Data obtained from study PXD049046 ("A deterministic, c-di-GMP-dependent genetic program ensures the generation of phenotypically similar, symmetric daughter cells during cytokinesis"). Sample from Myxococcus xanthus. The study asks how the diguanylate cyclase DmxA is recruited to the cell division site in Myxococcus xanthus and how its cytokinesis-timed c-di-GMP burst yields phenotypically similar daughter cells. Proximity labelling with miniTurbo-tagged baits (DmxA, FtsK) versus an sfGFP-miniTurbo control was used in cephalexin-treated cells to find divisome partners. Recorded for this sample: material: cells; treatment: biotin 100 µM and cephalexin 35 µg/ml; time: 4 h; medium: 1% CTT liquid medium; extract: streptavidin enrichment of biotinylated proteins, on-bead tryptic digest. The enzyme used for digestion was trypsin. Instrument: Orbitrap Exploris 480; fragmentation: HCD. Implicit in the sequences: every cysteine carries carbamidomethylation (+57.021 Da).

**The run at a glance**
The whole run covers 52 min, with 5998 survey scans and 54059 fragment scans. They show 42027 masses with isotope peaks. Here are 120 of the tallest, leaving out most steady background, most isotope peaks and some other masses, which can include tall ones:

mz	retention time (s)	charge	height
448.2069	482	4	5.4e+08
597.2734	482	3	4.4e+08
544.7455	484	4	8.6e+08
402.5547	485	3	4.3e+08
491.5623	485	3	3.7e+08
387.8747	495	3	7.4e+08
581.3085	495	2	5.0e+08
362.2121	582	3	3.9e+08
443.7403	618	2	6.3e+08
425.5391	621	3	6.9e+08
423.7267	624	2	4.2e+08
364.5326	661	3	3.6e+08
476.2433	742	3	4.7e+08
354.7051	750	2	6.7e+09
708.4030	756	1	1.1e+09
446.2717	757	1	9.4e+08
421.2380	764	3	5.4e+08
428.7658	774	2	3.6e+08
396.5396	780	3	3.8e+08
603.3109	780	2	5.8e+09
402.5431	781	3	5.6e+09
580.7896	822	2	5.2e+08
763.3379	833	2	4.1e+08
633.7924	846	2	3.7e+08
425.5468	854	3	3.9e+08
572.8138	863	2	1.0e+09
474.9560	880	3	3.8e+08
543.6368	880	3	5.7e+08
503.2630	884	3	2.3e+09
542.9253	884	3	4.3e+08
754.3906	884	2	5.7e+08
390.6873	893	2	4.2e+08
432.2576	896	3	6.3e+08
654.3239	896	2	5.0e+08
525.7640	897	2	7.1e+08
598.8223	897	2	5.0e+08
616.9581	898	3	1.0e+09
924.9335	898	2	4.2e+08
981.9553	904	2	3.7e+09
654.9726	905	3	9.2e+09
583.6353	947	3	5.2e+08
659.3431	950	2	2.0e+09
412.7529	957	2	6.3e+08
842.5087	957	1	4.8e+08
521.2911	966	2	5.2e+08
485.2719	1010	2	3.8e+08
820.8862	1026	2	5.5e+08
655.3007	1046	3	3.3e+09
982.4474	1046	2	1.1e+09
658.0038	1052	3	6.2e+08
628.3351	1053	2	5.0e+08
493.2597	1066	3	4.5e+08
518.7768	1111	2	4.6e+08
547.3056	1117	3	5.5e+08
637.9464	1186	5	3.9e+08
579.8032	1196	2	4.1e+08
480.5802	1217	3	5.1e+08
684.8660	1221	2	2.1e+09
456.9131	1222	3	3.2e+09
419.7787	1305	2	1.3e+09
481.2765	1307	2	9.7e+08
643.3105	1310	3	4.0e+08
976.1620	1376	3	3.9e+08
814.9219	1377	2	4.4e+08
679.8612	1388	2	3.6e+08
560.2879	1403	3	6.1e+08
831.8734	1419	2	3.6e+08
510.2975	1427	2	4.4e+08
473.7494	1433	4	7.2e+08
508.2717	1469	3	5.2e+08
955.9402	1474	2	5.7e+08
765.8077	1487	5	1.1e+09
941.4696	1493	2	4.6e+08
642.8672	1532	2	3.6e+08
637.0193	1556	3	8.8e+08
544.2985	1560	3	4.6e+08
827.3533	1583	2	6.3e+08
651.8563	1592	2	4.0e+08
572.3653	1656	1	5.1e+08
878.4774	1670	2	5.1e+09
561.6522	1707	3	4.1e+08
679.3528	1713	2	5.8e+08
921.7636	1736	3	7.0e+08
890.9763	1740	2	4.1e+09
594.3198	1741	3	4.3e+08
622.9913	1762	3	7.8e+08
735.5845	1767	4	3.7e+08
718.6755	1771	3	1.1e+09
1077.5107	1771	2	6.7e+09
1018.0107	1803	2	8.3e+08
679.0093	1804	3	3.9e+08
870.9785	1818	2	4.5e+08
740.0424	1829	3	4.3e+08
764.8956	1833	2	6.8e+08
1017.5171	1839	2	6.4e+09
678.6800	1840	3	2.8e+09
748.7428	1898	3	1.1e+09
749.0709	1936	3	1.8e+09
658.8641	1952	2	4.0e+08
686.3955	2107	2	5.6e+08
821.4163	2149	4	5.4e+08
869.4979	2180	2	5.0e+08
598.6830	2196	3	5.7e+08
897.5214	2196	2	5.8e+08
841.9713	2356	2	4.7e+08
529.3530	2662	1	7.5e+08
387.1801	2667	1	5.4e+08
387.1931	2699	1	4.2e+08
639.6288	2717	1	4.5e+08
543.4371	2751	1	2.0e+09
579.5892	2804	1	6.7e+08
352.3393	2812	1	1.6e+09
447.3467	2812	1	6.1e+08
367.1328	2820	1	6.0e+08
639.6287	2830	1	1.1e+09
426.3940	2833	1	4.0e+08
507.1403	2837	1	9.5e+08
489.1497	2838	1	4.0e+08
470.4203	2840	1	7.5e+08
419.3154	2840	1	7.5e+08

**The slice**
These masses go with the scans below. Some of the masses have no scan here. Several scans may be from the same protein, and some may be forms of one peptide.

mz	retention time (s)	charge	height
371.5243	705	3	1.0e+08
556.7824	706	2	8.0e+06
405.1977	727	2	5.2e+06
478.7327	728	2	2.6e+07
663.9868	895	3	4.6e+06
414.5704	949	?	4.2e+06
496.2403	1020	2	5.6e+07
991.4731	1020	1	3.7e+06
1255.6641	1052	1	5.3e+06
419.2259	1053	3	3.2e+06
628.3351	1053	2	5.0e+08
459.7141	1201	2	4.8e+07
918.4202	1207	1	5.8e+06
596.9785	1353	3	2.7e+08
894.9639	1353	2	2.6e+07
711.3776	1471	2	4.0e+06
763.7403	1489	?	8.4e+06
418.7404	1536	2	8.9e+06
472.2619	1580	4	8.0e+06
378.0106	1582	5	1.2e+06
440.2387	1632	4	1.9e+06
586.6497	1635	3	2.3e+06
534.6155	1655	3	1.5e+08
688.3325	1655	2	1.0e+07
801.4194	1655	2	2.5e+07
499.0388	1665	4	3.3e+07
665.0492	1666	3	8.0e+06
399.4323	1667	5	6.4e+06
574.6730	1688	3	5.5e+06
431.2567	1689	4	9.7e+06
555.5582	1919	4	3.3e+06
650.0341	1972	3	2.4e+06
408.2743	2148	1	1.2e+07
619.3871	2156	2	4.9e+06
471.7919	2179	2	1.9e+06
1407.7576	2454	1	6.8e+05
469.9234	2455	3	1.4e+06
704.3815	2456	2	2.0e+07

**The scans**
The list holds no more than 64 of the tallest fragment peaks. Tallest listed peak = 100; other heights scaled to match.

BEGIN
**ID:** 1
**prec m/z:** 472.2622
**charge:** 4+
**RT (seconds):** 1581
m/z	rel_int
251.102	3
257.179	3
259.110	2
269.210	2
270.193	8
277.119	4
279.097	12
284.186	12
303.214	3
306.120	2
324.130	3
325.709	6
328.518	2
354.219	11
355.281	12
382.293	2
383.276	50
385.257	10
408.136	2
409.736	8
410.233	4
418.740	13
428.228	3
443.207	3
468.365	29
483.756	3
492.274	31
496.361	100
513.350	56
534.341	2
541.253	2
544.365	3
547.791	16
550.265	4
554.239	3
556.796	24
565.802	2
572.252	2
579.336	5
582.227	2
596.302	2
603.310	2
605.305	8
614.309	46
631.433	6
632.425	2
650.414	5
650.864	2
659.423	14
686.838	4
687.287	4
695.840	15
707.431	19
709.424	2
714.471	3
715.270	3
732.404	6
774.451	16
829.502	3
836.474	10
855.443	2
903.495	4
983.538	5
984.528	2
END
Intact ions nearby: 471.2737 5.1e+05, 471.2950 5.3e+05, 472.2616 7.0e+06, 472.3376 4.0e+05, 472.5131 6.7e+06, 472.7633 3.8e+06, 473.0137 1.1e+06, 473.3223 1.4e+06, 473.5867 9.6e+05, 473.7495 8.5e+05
Leading candidate: RILLYDEFEGHPLRK (very strong, 99%)
Matched peaks:
ion	m/z
y2	303.21
y4	513.35
y4 2+	257.18
y5	650.41
y5 2+	325.71
y6	707.43
y6 2+	354.22
y7	836.47
y7 2+	418.74
y8	983.54
y8 2+	492.27
y8 3+	328.52
y9 2+	556.80
y10 2+	614.31
y11 2+	695.84
b2	270.19
b3	383.28
b4	496.36
b5	659.42
b6	774.45
b7	903.50
y7-H2O 2+	409.74
y8-NH3 2+	483.76
y9-H2O 2+	547.79
y10-H2O 2+	605.31
y11-H2O 2+	686.84
a3	355.28
a4	468.37
a5	631.43
internal YD-CO	251.10
internal EF-H2O	259.11
internal EF	277.12
internal YD	279.10
internal EGH-H2O	306.12
internal EGH	324.13

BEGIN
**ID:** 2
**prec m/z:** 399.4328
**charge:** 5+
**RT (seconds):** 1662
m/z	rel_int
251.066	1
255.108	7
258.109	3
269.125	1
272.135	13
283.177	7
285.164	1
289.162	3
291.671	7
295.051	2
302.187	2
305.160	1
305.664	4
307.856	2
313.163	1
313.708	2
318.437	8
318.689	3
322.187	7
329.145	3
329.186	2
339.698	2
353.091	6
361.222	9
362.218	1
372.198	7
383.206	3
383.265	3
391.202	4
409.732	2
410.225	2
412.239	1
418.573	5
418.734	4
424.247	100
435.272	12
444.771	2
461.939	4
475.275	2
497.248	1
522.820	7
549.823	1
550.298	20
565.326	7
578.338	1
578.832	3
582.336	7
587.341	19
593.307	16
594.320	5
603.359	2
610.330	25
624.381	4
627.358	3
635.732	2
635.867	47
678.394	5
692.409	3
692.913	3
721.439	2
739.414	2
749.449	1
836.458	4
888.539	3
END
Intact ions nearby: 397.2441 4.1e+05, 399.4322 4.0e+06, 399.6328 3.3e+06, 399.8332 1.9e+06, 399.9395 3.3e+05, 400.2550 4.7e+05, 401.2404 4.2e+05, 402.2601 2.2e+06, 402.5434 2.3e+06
Leading candidate: DRQPLIPERPIKDIFR (very strong, 99%)
Matched peaks:
ion	m/z
y2	322.19
y3	435.27
y4	550.30
y5	678.39
y5 2+	339.70
y7 2+	444.77
y8 2+	522.82
y9 2+	587.34
y10 2+	635.87
y10 3+	424.25
y11 2+	692.41
y11 3+	461.94
b2	272.14
b4	497.25
b5	610.33
y2-NH3	305.16
y9-H2O 2+	578.34
y9-NH3 2+	578.83
y10-NH3 2+	627.36
b2-NH3	255.11
b5-NH3	593.31
a3	372.20
a5	582.34
internal RQ	285.16
internal PER	383.21
internal PERPIK	721.44
y11 2+ 13C	692.91

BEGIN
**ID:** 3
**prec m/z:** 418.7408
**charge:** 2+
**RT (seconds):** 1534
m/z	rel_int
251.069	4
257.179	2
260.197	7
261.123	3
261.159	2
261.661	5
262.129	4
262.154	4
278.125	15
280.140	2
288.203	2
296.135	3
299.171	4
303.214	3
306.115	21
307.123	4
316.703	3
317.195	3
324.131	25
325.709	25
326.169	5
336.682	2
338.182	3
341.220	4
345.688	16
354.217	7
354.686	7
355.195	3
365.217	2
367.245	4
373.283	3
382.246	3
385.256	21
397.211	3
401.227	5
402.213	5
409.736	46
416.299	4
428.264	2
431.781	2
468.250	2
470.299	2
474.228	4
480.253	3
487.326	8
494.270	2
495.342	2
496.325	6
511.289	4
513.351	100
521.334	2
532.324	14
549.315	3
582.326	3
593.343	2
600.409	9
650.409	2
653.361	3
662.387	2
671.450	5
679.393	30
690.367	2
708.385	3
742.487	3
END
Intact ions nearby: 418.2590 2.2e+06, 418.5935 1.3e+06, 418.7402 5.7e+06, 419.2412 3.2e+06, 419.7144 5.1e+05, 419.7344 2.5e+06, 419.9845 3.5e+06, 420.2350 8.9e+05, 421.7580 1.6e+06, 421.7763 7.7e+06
Compared with scan 1, this peptide measures about 1049.55 Da lighter. The peaks in common include scan 1's y2, y4, y4 2+, y5, y5 2+ and y6 2+.
Leading candidate: EGHPLRK (very strong, 99%)
Matched peaks:
ion	m/z
y2	303.21
y3	416.30
y4	513.35
y4 2+	257.18
y5	650.41
y5 2+	325.71
y6 2+	354.22
b3	324.13
b6	690.37
b6 2+	345.69
y4-H2O	495.34
y4-NH3	496.33
y5-NH3 2+	317.20
b6-H2O 2+	336.68
a3	296.14
prec-H2O 2+	409.74
internal PLR	367.25

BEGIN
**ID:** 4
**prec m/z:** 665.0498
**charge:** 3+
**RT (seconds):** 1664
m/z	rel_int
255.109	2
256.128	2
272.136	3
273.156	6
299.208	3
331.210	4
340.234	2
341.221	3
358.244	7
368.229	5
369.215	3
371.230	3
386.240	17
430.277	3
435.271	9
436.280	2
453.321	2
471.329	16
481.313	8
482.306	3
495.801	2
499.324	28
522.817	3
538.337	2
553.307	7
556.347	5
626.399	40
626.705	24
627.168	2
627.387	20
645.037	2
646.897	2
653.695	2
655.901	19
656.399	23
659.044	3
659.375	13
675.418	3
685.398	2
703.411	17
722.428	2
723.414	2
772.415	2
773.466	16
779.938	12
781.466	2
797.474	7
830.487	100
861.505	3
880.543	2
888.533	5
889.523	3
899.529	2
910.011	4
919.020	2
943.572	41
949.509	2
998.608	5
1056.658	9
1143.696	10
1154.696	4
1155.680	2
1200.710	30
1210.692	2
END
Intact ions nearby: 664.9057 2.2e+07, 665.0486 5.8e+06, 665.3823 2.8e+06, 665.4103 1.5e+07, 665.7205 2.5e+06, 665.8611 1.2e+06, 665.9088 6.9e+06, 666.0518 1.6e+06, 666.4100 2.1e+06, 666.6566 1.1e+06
The same neutral mass as scan 2, at another charge and at about the same time. Recurring here: scan 2's b2, y3 and y8 2+.
Leading candidate: DRQPLIPERPIKDIFR (very strong, 99%)
Matched peaks:
ion	m/z
y3	435.27
y7	888.53
y8 2+	522.82
y13 2+	797.47
y14 2+	861.51
y15 3+	626.71
b2	272.14
b6	723.41
b8	949.51
b9 2+	553.31
b12 2+	722.43
b13 2+	779.94
b15 2+	910.01
y6-H2O	773.47
b2-NH3	255.11
prec-H2O 3+	659.04
prec-NH3 3+	659.38
Likely co-fragmented peptide: KGSLIGFPVVGVR (2+), giving b3 273.16, y3 331.21, b4 386.24, y4 430.28, b5 499.32, b6 556.35, y6 626.40, b7 703.41, y8 830.49, b9 899.53, y9 943.57, b10 998.61, y10 1056.66, b12 1154.70, y12 1200.71

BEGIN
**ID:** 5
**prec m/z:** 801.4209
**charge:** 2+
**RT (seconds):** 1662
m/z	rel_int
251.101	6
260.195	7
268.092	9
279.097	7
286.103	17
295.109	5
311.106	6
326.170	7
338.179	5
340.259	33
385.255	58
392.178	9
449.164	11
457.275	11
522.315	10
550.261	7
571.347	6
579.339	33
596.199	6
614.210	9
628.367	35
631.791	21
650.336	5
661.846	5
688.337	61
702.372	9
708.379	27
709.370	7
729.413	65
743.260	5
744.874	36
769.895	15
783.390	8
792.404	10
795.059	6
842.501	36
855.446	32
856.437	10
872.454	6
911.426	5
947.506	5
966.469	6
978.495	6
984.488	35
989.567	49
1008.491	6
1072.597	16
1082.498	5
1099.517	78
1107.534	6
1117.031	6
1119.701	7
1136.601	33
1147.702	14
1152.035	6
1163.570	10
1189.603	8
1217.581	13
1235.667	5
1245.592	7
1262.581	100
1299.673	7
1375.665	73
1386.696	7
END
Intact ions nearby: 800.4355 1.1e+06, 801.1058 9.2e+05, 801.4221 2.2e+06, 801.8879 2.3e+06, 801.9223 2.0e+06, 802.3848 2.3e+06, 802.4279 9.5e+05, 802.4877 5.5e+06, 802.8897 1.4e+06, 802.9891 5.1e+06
Leading candidate: ILLYDEFEGHPLR (very strong, 99%)
Matched peaks:
ion	m/z
y3	385.26
y4	522.32
y5	579.34
y6	708.38
y7	855.45
y8	984.49
y9	1099.52
y9 2+	550.26
y10	1262.58
y10 2+	631.79
y11	1375.67
y11 2+	688.34
y12 2+	744.87
b3	340.26
b10	1217.58
y8-H2O	966.47
y9-NH3	1082.50
internal YD-CO	251.10
internal YD	279.10
internal LYD	392.18

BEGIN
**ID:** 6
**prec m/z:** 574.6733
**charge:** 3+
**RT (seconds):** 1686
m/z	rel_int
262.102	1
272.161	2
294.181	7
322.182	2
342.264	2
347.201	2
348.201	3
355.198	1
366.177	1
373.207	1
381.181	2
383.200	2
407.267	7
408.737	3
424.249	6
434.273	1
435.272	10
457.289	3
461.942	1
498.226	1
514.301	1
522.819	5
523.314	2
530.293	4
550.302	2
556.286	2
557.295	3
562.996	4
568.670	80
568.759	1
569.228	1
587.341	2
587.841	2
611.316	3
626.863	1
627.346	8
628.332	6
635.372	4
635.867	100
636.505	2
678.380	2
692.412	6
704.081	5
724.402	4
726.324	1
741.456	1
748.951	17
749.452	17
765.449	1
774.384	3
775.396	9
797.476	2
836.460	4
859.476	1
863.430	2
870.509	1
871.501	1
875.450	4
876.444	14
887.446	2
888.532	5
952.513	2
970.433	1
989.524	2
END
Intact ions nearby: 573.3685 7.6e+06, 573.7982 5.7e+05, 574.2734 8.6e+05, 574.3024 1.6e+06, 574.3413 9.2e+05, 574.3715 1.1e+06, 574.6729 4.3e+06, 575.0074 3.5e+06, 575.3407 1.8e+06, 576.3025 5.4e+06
Relative to scan 4, this peptide measures about 271.13 Da lighter. The peaks in common include that scan's y3, y7 and y13 2+. Moved by the same mass: scan 4's b8 to 678.38 (b6 here).
Leading candidate: QPLIPERPIKDIFR (very strong, 99%)
Matched peaks:
ion	m/z
y3	435.27
y4	550.30
y7	888.53
y9 2+	587.34
y10 2+	635.87
y11 2+	692.41
y11 3+	461.94
y12 2+	748.95
y13 2+	797.48
b6	678.38
b9 2+	522.82
y7-H2O	870.51
y7-NH3	871.50
y10-H2O 2+	626.86
y10-NH3 2+	627.35
b4-H2O	434.27
b7-H2O 2+	408.74
b9-NH3 2+	514.30
b11-H2O 2+	635.37
b13-H2O 2+	765.45
prec-H2O 3+	568.67
y9 2+ 13C	587.84
y12 2+ 13C	749.45

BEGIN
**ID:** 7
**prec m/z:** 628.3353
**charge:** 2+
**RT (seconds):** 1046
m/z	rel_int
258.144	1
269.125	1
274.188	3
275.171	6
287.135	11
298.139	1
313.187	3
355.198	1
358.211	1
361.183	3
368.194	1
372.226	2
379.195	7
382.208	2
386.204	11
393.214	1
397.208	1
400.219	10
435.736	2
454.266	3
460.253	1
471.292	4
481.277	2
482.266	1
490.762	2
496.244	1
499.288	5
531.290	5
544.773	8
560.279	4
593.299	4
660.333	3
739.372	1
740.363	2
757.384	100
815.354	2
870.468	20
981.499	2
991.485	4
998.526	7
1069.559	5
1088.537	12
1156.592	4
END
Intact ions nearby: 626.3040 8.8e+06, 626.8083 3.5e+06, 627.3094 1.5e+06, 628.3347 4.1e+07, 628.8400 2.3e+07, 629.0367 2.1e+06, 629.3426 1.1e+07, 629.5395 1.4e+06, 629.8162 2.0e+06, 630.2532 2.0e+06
Leading candidate: VSAQLPEAVADR (very strong, 99%)
Matched peaks:
ion	m/z
y3	361.18
y4	460.25
y5	531.29
y6	660.33
y7	757.38
y7 2+	379.20
y8	870.47
y8 2+	435.74
y9	998.53
y10	1069.56
y11	1156.59
b3	258.14
b4	386.20
b5	499.29
y7-H2O	739.37
y7-NH3	740.36
y9-NH3	981.50
y9-H2O 2+	490.76
b4-H2O	368.19
b5-H2O	481.28
b5-NH3	482.27
a4	358.21
a5	471.29
internal SAQ-H2O	269.13
internal SAQ	287.14
internal PEA	298.14
internal AQL	313.19
internal PEAV	397.21
internal SAQL	400.22

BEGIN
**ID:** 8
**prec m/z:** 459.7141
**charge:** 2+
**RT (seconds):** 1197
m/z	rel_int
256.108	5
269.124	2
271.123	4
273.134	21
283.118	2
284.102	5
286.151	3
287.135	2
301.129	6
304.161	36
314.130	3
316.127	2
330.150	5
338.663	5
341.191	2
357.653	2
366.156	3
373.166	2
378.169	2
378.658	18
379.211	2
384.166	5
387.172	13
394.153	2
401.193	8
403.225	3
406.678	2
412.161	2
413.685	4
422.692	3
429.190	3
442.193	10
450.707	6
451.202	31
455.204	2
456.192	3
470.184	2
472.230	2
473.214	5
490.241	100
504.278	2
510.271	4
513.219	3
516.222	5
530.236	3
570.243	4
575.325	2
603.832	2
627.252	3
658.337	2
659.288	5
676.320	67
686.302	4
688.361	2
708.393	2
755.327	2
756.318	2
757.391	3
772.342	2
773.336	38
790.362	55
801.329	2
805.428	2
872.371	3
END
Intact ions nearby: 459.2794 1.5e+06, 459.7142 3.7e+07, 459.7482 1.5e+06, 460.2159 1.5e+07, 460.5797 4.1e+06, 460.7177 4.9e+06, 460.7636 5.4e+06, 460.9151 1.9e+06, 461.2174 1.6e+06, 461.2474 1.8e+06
Leading candidate: GANWWER (very strong, 98%)
Matched peaks:
ion	m/z
y2	304.16
y3	490.24
y4	676.32
y4 2+	338.66
y5	790.36
b4	429.19
y2-H2O	286.15
y2-NH3	287.14
y3-H2O	472.23
y3-NH3	473.21
y4-NH3	659.29
y4-NH3 2+	330.15
y5-NH3	773.34
y5-NH3 2+	387.17
y6-NH3 2+	422.69
b4-NH3	412.16
a4	401.19
prec-H2O 2+	450.71
prec-NH3 2+	451.20
internal NW-CO	273.13
internal NW	301.13
internal WE	316.13
internal WW	373.17

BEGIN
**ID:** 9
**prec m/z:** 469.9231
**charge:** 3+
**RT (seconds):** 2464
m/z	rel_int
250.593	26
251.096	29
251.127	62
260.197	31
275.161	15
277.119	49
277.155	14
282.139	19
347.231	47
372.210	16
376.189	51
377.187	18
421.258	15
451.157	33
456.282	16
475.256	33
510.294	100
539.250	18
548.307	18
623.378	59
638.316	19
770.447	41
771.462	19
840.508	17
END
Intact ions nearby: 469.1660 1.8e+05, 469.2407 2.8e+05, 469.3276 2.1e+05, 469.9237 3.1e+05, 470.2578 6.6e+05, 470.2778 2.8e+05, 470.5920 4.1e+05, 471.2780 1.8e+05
Leading candidate: FEVVYFLYSLK (very strong, 99%)
Matched peaks:
ion	m/z
y2	260.20
y3	347.23
y4	510.29
y5	623.38
y6	770.45
b2	277.12
b3	376.19
b4	475.26
b5	638.32
internal LY	277.16

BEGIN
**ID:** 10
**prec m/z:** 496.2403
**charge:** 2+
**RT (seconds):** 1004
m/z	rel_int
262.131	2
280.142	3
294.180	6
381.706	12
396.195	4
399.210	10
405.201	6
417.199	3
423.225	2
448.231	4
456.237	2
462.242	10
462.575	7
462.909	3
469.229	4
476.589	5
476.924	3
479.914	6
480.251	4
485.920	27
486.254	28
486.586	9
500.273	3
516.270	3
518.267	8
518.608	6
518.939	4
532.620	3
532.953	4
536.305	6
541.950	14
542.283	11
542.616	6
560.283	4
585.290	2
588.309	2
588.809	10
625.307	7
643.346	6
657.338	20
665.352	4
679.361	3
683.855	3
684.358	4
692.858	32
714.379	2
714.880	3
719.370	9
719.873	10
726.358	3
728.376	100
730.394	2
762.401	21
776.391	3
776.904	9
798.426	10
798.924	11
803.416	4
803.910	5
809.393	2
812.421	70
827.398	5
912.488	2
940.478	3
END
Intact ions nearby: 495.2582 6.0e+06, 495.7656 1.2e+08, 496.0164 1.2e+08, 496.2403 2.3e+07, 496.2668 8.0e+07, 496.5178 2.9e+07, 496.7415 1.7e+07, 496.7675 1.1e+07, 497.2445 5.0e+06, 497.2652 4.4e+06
Leading candidate: NDPELEFK (strong, 90%)
Matched peaks:
ion	m/z
y2	294.18
y3	423.23
y4	536.31
y5	665.35
y6	762.40
y6 2+	381.71

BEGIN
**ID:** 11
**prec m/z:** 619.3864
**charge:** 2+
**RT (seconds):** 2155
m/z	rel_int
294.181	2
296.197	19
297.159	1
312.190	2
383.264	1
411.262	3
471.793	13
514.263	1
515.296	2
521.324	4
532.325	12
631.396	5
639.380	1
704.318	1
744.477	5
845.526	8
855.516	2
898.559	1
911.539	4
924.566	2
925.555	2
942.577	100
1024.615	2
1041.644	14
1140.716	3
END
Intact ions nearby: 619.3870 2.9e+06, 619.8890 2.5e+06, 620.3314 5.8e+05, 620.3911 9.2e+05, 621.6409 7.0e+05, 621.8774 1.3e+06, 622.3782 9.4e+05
Leading candidate: PVVPTLVPLFR (very strong, 99%)
Matched peaks:
ion	m/z
y4	532.33
y5	631.40
y6	744.48
y7	845.53
y8	942.58
y8 2+	471.79
y9	1041.64
y9 2+	521.32
y10	1140.72
b3	296.20
y4-NH3	515.30
y8-H2O	924.57
y8-NH3	925.56
y9-NH3	1024.62
internal PTL-H2O	294.18
internal PTL	312.19
internal VPTL	411.26

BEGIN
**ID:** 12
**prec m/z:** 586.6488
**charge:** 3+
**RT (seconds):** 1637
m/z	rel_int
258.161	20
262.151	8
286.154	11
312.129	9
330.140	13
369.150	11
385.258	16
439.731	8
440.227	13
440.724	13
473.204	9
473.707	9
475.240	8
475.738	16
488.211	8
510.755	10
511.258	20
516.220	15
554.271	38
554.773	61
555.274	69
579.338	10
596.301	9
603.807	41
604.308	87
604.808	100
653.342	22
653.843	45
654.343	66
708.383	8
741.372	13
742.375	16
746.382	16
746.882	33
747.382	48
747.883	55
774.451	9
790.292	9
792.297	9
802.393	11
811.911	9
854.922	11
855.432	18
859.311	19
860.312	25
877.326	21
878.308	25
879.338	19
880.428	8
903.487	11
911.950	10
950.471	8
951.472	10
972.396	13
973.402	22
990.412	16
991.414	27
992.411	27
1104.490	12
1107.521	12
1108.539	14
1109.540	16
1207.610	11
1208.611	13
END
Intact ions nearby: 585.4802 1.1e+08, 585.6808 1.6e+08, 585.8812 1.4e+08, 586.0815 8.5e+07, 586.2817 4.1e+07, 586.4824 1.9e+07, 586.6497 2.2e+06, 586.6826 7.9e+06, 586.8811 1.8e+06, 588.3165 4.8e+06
Against scan 1, the neutral mass is about 128.10 Da lighter. The peaks in common include scan 1's b6 and b7. Moved by the same mass: scan 1's y4 to 385.26 (y3 here), y6 to 579.34 (y5 here), y7 to 708.38 (y6 here), y8 to 855.43 (y7 here).
Leading candidate: RILLYDEFEGHPLR (strong, 90%)
Matched peaks:
ion	m/z
y3	385.26
y5	579.34
y6	708.38
y7	855.43
b6	774.45
b7	903.49

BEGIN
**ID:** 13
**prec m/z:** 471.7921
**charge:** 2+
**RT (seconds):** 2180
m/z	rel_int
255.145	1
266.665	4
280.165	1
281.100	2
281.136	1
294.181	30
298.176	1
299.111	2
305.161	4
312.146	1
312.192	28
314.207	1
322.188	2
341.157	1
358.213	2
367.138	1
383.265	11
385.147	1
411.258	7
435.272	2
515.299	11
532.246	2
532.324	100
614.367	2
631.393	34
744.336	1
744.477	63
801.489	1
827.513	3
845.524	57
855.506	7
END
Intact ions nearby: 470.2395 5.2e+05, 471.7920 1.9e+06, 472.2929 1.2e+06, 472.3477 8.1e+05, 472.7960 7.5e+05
Against scan 11, the neutral mass is about 295.19 Da lighter. Shared peaks include scan 11's y4, y5, y6 and y7.
Leading candidate: PTLVPLFR (very strong, 99%)
Matched peaks:
ion	m/z
y2	322.19
y3	435.27
y4	532.32
y4 2+	266.67
y5	631.39
y6	744.48
y7	845.52
b3	312.19
b4	411.26
y2-NH3	305.16
y4-NH3	515.30
y5-NH3	614.37
y7-H2O	827.51
b3-H2O	294.18
a4	383.27
internal TLV	314.21
internal PLF	358.21

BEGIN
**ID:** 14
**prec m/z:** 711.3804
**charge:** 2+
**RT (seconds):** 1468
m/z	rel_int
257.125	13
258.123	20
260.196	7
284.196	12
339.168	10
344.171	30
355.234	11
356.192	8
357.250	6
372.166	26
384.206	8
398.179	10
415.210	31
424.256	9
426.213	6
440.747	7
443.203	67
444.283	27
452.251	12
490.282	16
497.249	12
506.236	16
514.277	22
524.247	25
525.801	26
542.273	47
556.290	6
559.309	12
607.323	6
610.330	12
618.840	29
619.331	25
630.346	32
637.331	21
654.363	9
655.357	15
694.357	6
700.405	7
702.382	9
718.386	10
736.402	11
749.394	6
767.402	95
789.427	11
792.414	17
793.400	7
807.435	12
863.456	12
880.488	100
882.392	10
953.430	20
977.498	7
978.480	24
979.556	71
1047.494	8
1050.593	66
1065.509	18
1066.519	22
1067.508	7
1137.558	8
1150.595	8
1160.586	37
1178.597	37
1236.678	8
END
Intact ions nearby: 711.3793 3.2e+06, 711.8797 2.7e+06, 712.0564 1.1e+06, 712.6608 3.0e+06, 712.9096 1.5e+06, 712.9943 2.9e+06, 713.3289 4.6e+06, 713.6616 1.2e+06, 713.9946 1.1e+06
Leading candidate: GGAWAVIHADSLPK (very strong, 99%)
Matched peaks:
ion	m/z
y3	357.25
y4	444.28
y5	559.31
y6	630.35
y7	767.40
y7 2+	384.21
y8	880.49
y8 2+	440.75
y9	979.56
y9 2+	490.28
y10	1050.59
y10 2+	525.80
y11	1236.68
y11 2+	618.84
y12 2+	654.36
b4	372.17
b5	443.20
b6	542.27
b7	655.36
b8	792.41
b9	863.46
b10	978.48
b11	1065.51
b12	1178.60
y7-H2O	749.39
y11-NH3 2+	610.33
b11-H2O	1047.49
b12-H2O	1160.59
a4	344.17
a5	415.21
a6	514.28
a12	1150.60
internal AW	258.12
internal AVI	284.20
b11 13C	1066.52

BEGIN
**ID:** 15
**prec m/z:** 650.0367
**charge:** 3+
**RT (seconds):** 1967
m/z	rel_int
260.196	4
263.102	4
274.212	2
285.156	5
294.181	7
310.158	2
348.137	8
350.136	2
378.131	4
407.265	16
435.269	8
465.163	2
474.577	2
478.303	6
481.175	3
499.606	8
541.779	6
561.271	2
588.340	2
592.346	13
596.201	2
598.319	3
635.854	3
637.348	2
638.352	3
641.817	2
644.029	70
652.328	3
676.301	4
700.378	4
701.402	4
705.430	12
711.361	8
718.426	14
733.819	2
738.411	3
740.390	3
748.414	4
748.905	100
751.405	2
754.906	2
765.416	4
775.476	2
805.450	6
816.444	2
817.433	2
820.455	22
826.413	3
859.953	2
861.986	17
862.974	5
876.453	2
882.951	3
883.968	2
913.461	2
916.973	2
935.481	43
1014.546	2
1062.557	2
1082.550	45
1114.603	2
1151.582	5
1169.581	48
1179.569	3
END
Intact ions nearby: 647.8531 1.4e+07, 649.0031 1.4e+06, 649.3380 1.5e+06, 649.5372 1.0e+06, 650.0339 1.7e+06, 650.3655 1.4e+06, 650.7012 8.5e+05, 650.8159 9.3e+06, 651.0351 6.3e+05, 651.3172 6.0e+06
Against scan 6, the neutral mass is about 226.09 Da heavier. Shared peaks include scan 6's y3. Shifted by that mass, divided by the ion's charge: scan 6's y7 to 1114.60, y9 2+ to 700.38, y10 2+ to 748.91, y11 2+ to 805.45, y12 2+ to 861.99.
Leading candidate: QPLIPERPIK(+226.08)DIFR (moderate, 70%)
Matched peaks:
ion	m/z
y3	435.27
y7	1114.60
y8 2+	635.85
y9 2+	700.38
y10 2+	748.91
y11 2+	805.45
y12 2+	861.99
y10-NH3 2+	740.39
b11-H2O 2+	748.41
prec-H2O 3+	644.03

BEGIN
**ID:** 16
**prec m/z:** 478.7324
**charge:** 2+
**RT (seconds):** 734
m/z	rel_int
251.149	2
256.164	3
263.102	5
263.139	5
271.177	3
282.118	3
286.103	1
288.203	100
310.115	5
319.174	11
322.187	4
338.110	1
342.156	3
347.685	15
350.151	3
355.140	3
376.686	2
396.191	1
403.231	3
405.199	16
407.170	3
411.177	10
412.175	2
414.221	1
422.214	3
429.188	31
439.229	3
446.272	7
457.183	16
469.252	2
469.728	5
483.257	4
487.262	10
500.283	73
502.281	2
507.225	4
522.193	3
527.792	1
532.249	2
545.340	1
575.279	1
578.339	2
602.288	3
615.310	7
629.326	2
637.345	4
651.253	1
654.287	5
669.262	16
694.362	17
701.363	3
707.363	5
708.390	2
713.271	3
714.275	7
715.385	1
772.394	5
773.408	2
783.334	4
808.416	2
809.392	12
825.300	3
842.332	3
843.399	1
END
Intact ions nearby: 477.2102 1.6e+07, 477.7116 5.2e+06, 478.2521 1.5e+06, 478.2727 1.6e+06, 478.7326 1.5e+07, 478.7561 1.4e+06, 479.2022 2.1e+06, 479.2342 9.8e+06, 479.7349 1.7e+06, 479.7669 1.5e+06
Leading candidate: FDGHPDLR (very strong, 99%)
Matched peaks:
ion	m/z
y2	288.20
y3	403.23
y4	500.28
y5	637.35
y5 2+	319.17
y6	694.36
y6 2+	347.69
y7	809.39
y7 2+	405.20
b2	263.10
b4	457.18
b6	669.26
y2-NH3	271.18
y4-NH3	483.26
y7-H2O 2+	396.19
b6-H2O	651.25
a4	429.19
prec-H2O 2+	469.73
internal DGH	310.12
internal DGHP	407.17

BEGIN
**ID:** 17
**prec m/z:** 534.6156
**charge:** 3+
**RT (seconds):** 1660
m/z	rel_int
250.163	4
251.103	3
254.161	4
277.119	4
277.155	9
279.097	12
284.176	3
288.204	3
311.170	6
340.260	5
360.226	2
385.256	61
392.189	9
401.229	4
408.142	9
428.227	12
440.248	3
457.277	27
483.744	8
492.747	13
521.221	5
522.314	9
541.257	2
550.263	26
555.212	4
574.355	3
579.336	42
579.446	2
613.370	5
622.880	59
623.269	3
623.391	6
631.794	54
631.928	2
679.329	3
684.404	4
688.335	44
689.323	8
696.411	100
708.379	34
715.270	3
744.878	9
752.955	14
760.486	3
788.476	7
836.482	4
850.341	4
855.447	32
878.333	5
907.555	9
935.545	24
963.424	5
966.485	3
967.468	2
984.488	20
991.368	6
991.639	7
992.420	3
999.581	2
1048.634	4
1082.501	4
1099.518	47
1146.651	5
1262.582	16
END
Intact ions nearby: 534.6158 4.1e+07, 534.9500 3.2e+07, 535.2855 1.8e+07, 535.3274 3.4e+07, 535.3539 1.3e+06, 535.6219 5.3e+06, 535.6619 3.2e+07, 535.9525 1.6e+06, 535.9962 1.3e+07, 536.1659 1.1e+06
Same neutral mass as scan 5, at another charge and at about the same time. The peaks in common include that scan's y7, y8, y9, y9 2+, y10, y10 2+, y11 2+ and y12 2+.
Leading candidate: ILLYDEFEGHPLR (very strong, 99%)
Matched peaks:
ion	m/z
y2	288.20
y3	385.26
y4	522.31
y5	579.34
y6	708.38
y7	855.45
y7 2+	428.23
y8	984.49
y8 2+	492.75
y9	1099.52
y9 2+	550.26
y10	1262.58
y10 2+	631.79
y11 2+	688.34
y12 2+	744.88
b3	340.26
y8-H2O	966.49
y8-NH3	967.47
y8-H2O 2+	483.74
y9-H2O 2+	541.26
y11-H2O 2+	679.33
internal YD-CO	251.10
internal EF	277.12
internal LY	277.16
internal YD	279.10
internal YDE	408.14
internal LYDE	521.22
internal YDEF	555.21
Likely co-fragmented peptide: VIFPRPPLAGVPNVK (3+), giving b3 360.23, y4 457.28, y6 613.37, y7 684.40, b10 1048.63

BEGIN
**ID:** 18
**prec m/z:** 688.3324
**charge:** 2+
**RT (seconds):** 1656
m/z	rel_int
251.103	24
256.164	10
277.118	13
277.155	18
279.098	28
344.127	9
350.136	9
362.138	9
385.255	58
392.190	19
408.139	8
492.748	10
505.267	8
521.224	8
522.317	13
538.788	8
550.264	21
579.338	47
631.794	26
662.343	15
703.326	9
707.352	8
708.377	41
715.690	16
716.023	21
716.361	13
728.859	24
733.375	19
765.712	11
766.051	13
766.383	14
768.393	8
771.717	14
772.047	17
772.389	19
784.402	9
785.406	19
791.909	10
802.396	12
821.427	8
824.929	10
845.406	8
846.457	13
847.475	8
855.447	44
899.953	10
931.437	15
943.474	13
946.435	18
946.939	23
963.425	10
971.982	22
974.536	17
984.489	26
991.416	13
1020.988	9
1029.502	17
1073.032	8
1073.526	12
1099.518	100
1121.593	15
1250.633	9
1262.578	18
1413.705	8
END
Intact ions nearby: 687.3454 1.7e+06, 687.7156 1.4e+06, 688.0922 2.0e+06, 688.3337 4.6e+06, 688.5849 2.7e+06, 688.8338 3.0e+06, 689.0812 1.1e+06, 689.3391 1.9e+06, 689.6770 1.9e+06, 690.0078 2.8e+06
Relative to scan 17, the neutral mass is about 226.17 Da lighter. The two peak together, so the shorter may have broken off the longer in the ion source. Recurring here: that scan's y6, y7, y8, y8 2+, y9, y9 2+, y10 and y10 2+.
Leading candidate: LYDEFEGHPLR (very strong, 99%)
Matched peaks:
ion	m/z
y3	385.26
y4	522.32
y5	579.34
y6	708.38
y7	855.45
y8	984.49
y8 2+	492.75
y9	1099.52
y9 2+	550.26
y10	1262.58
y10 2+	631.79
b2	277.16
b4	521.22
b8	991.42
a8	963.43
internal YDE	408.14

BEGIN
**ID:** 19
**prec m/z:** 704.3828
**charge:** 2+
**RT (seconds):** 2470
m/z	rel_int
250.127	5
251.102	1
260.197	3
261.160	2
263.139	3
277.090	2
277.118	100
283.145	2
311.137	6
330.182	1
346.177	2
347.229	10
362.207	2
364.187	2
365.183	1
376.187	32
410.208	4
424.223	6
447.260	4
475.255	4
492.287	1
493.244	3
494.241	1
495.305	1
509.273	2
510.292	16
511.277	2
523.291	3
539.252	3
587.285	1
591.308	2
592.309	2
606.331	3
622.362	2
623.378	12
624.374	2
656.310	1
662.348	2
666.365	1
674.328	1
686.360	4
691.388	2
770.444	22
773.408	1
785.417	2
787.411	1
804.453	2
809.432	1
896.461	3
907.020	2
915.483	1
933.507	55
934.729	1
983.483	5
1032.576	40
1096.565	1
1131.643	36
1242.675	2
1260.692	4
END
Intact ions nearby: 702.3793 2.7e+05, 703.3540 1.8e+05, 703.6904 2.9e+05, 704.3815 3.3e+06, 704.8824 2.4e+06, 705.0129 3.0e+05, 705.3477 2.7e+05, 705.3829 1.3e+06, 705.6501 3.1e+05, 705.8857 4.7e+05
Same neutral mass as scan 9, at another charge and at about the same time. Recurring here: scan 9's b2, b3, b4, y2, y3, y4, y5 and y6.
Leading candidate: FEVVYFLYSLK (very strong, 99%)
Matched peaks:
ion	m/z
y2	260.20
y3	347.23
y4	510.29
y5	623.38
y6	770.44
y7	933.51
y8	1032.58
y9	1131.64
y10	1260.69
b2	277.12
b3	376.19
b4	475.26
y10-H2O	1242.68
a4	447.26
internal YS	251.10
internal FL	261.16
internal VY	263.14
internal YF-CO	283.15
internal YF	311.14
internal LYS-H2O	346.18
internal VVY	362.21
internal LYS	364.19
internal VYF	410.21
internal YFL	424.22
internal VVYF	509.27
internal VYFL	523.29
internal YFLY	587.29

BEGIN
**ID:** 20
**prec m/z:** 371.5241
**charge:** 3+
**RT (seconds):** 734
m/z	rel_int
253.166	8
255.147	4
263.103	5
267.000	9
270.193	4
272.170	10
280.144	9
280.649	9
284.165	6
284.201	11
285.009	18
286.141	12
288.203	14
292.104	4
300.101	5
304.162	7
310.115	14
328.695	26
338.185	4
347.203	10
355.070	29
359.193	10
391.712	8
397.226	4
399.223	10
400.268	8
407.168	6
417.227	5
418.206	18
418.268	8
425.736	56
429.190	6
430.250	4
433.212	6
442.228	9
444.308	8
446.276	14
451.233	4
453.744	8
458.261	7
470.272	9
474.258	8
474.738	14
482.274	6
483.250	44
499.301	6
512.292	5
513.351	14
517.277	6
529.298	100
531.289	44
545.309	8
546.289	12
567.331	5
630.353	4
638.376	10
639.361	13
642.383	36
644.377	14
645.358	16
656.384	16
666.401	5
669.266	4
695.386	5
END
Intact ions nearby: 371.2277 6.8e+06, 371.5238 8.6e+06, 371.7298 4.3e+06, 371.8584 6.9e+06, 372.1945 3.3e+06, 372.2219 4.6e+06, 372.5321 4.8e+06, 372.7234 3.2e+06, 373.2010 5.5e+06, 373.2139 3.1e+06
Against scan 16, the neutral mass is about 156.10 Da heavier. Shared peaks include that scan's b2 and b6. Moved by the same mass, divided by the ion's charge: scan 16's y2 to 444.31 (y3 here), y4 to 656.38 (y5 here), y5 2+ to 397.23 (y6 2+ here), y6 2+ to 425.74 (y7 2+ here), y7 2+ to 483.25 (y8 2+ here).
Leading candidate: FDGHPDLRR (very strong, 99%)
Matched peaks:
ion	m/z
y3	444.31
y5	656.38
y5 2+	328.70
y6 2+	397.23
y7 2+	425.74
y8 2+	483.25
b2	263.10
b6	669.27
y5-H2O	638.38
y5-NH3	639.36
y7-NH3 2+	417.23
y8-NH3 2+	474.74
internal DGH	310.12
internal DGHP	407.17
internal PDLR	482.27
Likely co-fragmented peptide: VLAVDPK (2+), giving y3 359.19, y4 458.26, y5 529.30, y6 642.38

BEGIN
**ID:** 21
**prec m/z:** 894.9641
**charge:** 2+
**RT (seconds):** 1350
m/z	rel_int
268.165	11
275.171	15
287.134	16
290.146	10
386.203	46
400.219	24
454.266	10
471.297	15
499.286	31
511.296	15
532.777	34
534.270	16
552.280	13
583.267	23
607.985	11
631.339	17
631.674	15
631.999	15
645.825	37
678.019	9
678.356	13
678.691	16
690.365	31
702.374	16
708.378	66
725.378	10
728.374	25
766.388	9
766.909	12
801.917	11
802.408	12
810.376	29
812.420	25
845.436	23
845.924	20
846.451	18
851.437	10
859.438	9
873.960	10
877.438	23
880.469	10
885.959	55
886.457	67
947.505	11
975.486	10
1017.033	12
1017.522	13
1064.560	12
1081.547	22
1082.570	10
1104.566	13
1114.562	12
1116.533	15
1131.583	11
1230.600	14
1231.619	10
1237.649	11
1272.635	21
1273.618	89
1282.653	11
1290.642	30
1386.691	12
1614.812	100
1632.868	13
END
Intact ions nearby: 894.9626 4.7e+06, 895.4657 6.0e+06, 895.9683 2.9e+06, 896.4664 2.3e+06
Relative to scan 7, the neutral mass is about 533.26 Da heavier. Recurring here: that scan's b4 and b5. Moved by the same mass, divided by the ion's charge: scan 7's y5 to 1064.56 (y9 here), y7 to 1290.64 (y11 here), y7 2+ to 645.83 (y11 2+ here), y8 2+ to 702.37 (y12 2+ here).
Leading candidate: VSAQLPEAVADRYVDR (very strong, 99%)
Matched peaks:
ion	m/z
y2	290.15
y4	552.28
y5	708.38
y9	1064.56
y9 2+	532.78
y11	1290.64
y11 2+	645.83
y12 2+	702.37
y13 2+	766.39
y14 2+	801.92
y15 2+	845.44
b4	386.20
b5	499.29
b7	725.38
b11	1081.55
b12	1237.65
b15	1614.81
y4-H2O	534.27
y5-H2O	690.37
y8-H2O	975.49
y11-H2O	1272.64
y11-NH3	1273.62
y12-NH3	1386.69
prec-H2O 2+	885.96
prec-NH3 2+	886.46
internal SAQ	287.13
internal SAQL	400.22

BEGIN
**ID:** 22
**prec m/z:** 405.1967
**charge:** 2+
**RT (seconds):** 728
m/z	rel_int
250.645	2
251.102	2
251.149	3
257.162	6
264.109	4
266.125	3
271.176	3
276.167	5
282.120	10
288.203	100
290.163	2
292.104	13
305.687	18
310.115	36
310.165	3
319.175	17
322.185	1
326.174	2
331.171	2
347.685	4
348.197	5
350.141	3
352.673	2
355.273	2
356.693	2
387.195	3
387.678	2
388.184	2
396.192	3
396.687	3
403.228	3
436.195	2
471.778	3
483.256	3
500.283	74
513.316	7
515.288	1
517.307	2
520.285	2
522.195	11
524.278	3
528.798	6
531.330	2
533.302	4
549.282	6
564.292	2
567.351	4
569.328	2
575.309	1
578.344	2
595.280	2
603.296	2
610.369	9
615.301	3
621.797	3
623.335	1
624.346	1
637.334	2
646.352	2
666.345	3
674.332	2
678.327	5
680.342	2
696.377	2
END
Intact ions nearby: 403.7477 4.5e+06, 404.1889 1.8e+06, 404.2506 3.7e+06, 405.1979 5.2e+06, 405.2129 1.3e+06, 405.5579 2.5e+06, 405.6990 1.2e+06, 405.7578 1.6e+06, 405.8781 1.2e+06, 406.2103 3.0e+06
Against scan 16, this peptide measures about 147.07 Da lighter. The two peak together, so the shorter may have broken off the longer in the ion source. The peaks in common include that scan's y2, y3, y4, y5 2+ and y6 2+. Moved by the same mass: that scan's b4 to 310.12 (b3 here), b6 to 522.20 (b5 here).
Leading candidate: DGHPDLR (very strong, 98%)
Matched peaks:
ion	m/z
y2	288.20
y3	403.23
y4	500.28
y4 2+	250.65
y5 2+	319.18
y6 2+	347.69
b3	310.12
b5	522.20
y2-NH3	271.18
y4-NH3	483.26
b3-H2O	292.10
a3	282.12
prec-H2O 2+	396.19
prec-NH3 2+	396.69
internal PDL	326.17

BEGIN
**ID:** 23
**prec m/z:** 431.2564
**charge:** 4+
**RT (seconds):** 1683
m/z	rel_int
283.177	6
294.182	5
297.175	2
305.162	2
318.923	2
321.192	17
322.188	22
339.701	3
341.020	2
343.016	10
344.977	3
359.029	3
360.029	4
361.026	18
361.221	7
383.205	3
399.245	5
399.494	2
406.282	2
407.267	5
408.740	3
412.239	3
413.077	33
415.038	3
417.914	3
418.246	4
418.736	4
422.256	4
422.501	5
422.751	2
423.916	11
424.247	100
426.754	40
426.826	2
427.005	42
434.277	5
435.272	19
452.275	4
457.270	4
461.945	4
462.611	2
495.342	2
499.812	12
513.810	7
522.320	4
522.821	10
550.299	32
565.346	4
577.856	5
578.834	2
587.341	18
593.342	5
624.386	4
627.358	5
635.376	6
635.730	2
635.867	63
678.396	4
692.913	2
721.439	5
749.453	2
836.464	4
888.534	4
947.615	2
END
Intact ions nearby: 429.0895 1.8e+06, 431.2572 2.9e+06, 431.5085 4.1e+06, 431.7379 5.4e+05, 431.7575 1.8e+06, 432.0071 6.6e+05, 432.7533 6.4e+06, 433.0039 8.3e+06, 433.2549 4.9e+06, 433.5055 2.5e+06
The same neutral mass as scan 6, in a different charge state and at about the same time. Recurring here: scan 6's b9 2+, y3, y4, y7, y9 2+, y10 2+ and y11 3+.
Leading candidate: QPLIPERPIKDIFR (very strong, 99%)
Matched peaks:
ion	m/z
y2	322.19
y3	435.27
y4	550.30
y5	678.40
y5 2+	339.70
y7	888.53
y9 2+	587.34
y10 2+	635.87
y10 3+	424.25
y11 3+	461.95
y13 4+	399.25
b9 2+	522.82
y2-NH3	305.16
y3-NH3	418.25
y9-NH3 2+	578.83
y10-NH3 2+	627.36
b3-H2O	321.19
b4-H2O	434.28
b7-H2O 2+	408.74
b8-H2O 2+	457.27
b9-H2O 2+	513.81
b10-H2O 2+	577.86
b11-H2O 2+	635.38
prec-H2O 4+	426.75
prec-NH3 4+	427.01
internal PER	383.21
internal RPIK	495.34
internal PERPI	593.34
internal PERPIK	721.44
y13 4+ 13C	399.49

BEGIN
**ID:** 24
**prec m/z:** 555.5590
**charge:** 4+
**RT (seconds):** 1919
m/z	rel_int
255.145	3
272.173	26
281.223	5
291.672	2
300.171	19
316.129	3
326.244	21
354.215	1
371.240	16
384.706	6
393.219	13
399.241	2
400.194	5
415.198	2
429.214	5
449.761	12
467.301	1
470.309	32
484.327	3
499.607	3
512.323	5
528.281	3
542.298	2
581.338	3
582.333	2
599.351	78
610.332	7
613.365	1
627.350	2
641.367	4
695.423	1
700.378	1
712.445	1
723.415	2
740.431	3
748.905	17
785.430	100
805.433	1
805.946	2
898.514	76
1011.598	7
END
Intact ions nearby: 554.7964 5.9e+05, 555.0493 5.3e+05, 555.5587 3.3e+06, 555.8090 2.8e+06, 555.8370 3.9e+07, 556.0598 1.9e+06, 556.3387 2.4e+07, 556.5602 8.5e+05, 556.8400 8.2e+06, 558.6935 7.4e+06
Leading candidate: DRQPLIPERPIK(+226.08)DIFR (very weak, 30%)
Matched peaks:
ion	m/z
y9 2+	700.38
y10 2+	748.91
y10 3+	499.61
b3	400.19
b5	610.33
b6	723.42
y8-NH3 2+	627.35
a5	582.33
a6	695.42

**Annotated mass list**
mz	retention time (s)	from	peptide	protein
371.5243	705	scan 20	FDGHPDLRR	nuoC
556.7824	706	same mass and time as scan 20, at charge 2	FDGHPDLRR	nuoC
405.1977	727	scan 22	DGHPDLR	nuoC
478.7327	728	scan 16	FDGHPDLR	nuoC
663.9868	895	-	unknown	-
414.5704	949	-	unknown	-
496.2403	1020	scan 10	NDPELEFK	nuoC
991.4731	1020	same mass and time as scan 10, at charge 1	NDPELEFK	nuoC
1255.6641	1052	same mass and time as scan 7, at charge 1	VSAQLPEAVADR	nuoC
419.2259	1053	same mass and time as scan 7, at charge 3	VSAQLPEAVADR	nuoC
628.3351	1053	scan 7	VSAQLPEAVADR	nuoC
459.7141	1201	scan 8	GANWWER	nuoC
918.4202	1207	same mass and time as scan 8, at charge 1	GANWWER	nuoC
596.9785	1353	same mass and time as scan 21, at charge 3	VSAQLPEAVADRYVDR	nuoC
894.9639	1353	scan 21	VSAQLPEAVADRYVDR	nuoC
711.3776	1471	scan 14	GGAWAVIHADSLPK	nuoC
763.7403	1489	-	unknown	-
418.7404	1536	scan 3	EGHPLRK	nuoC
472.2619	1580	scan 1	RILLYDEFEGHPLRK	nuoC
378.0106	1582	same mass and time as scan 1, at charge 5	RILLYDEFEGHPLRK	nuoC
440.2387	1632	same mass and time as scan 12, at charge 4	RILLYDEFEGHPLR	nuoC
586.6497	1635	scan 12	RILLYDEFEGHPLR	nuoC
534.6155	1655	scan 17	ILLYDEFEGHPLR	nuoC
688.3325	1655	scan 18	LYDEFEGHPLR	nuoC
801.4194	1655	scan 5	ILLYDEFEGHPLR	nuoC
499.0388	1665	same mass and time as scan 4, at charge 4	DRQPLIPERPIKDIFR	nuoC
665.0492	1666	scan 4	DRQPLIPERPIKDIFR	nuoC
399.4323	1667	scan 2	DRQPLIPERPIKDIFR	nuoC
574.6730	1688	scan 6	QPLIPERPIKDIFR	nuoC
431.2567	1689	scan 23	QPLIPERPIKDIFR	nuoC
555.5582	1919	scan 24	DRQPLIPERPIK(+226.08)DIFR (only a guess)	nuoC, if the peptide is right
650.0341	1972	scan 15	QPLIPERPIK(+226.08)DIFR (uncertain)	nuoC, if the peptide is right
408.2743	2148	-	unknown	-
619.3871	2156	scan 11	PVVPTLVPLFR	nuoC
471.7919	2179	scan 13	PTLVPLFR	nuoC
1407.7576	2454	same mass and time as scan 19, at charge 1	FEVVYFLYSLK	nuoC
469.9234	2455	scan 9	FEVVYFLYSLK	nuoC
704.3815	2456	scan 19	FEVVYFLYSLK	nuoC

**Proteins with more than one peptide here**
- Scans 1, 2, 3, 4, 5, 6, 7, 8, 9, 10, 11, 12, 13, 14, 16, 17, 18, 19, 20, 21, 22 and 23: 18 peptides of NADH-quinone oxidoreductase subunit C (nuoC, A0A4Y6CT84). These scans cover residues 4-19, 21-34, 41-48, 68-78, 94-111, 121-143 and 149-164 of its 172 residues. Scans 15 and 24 may belong here too.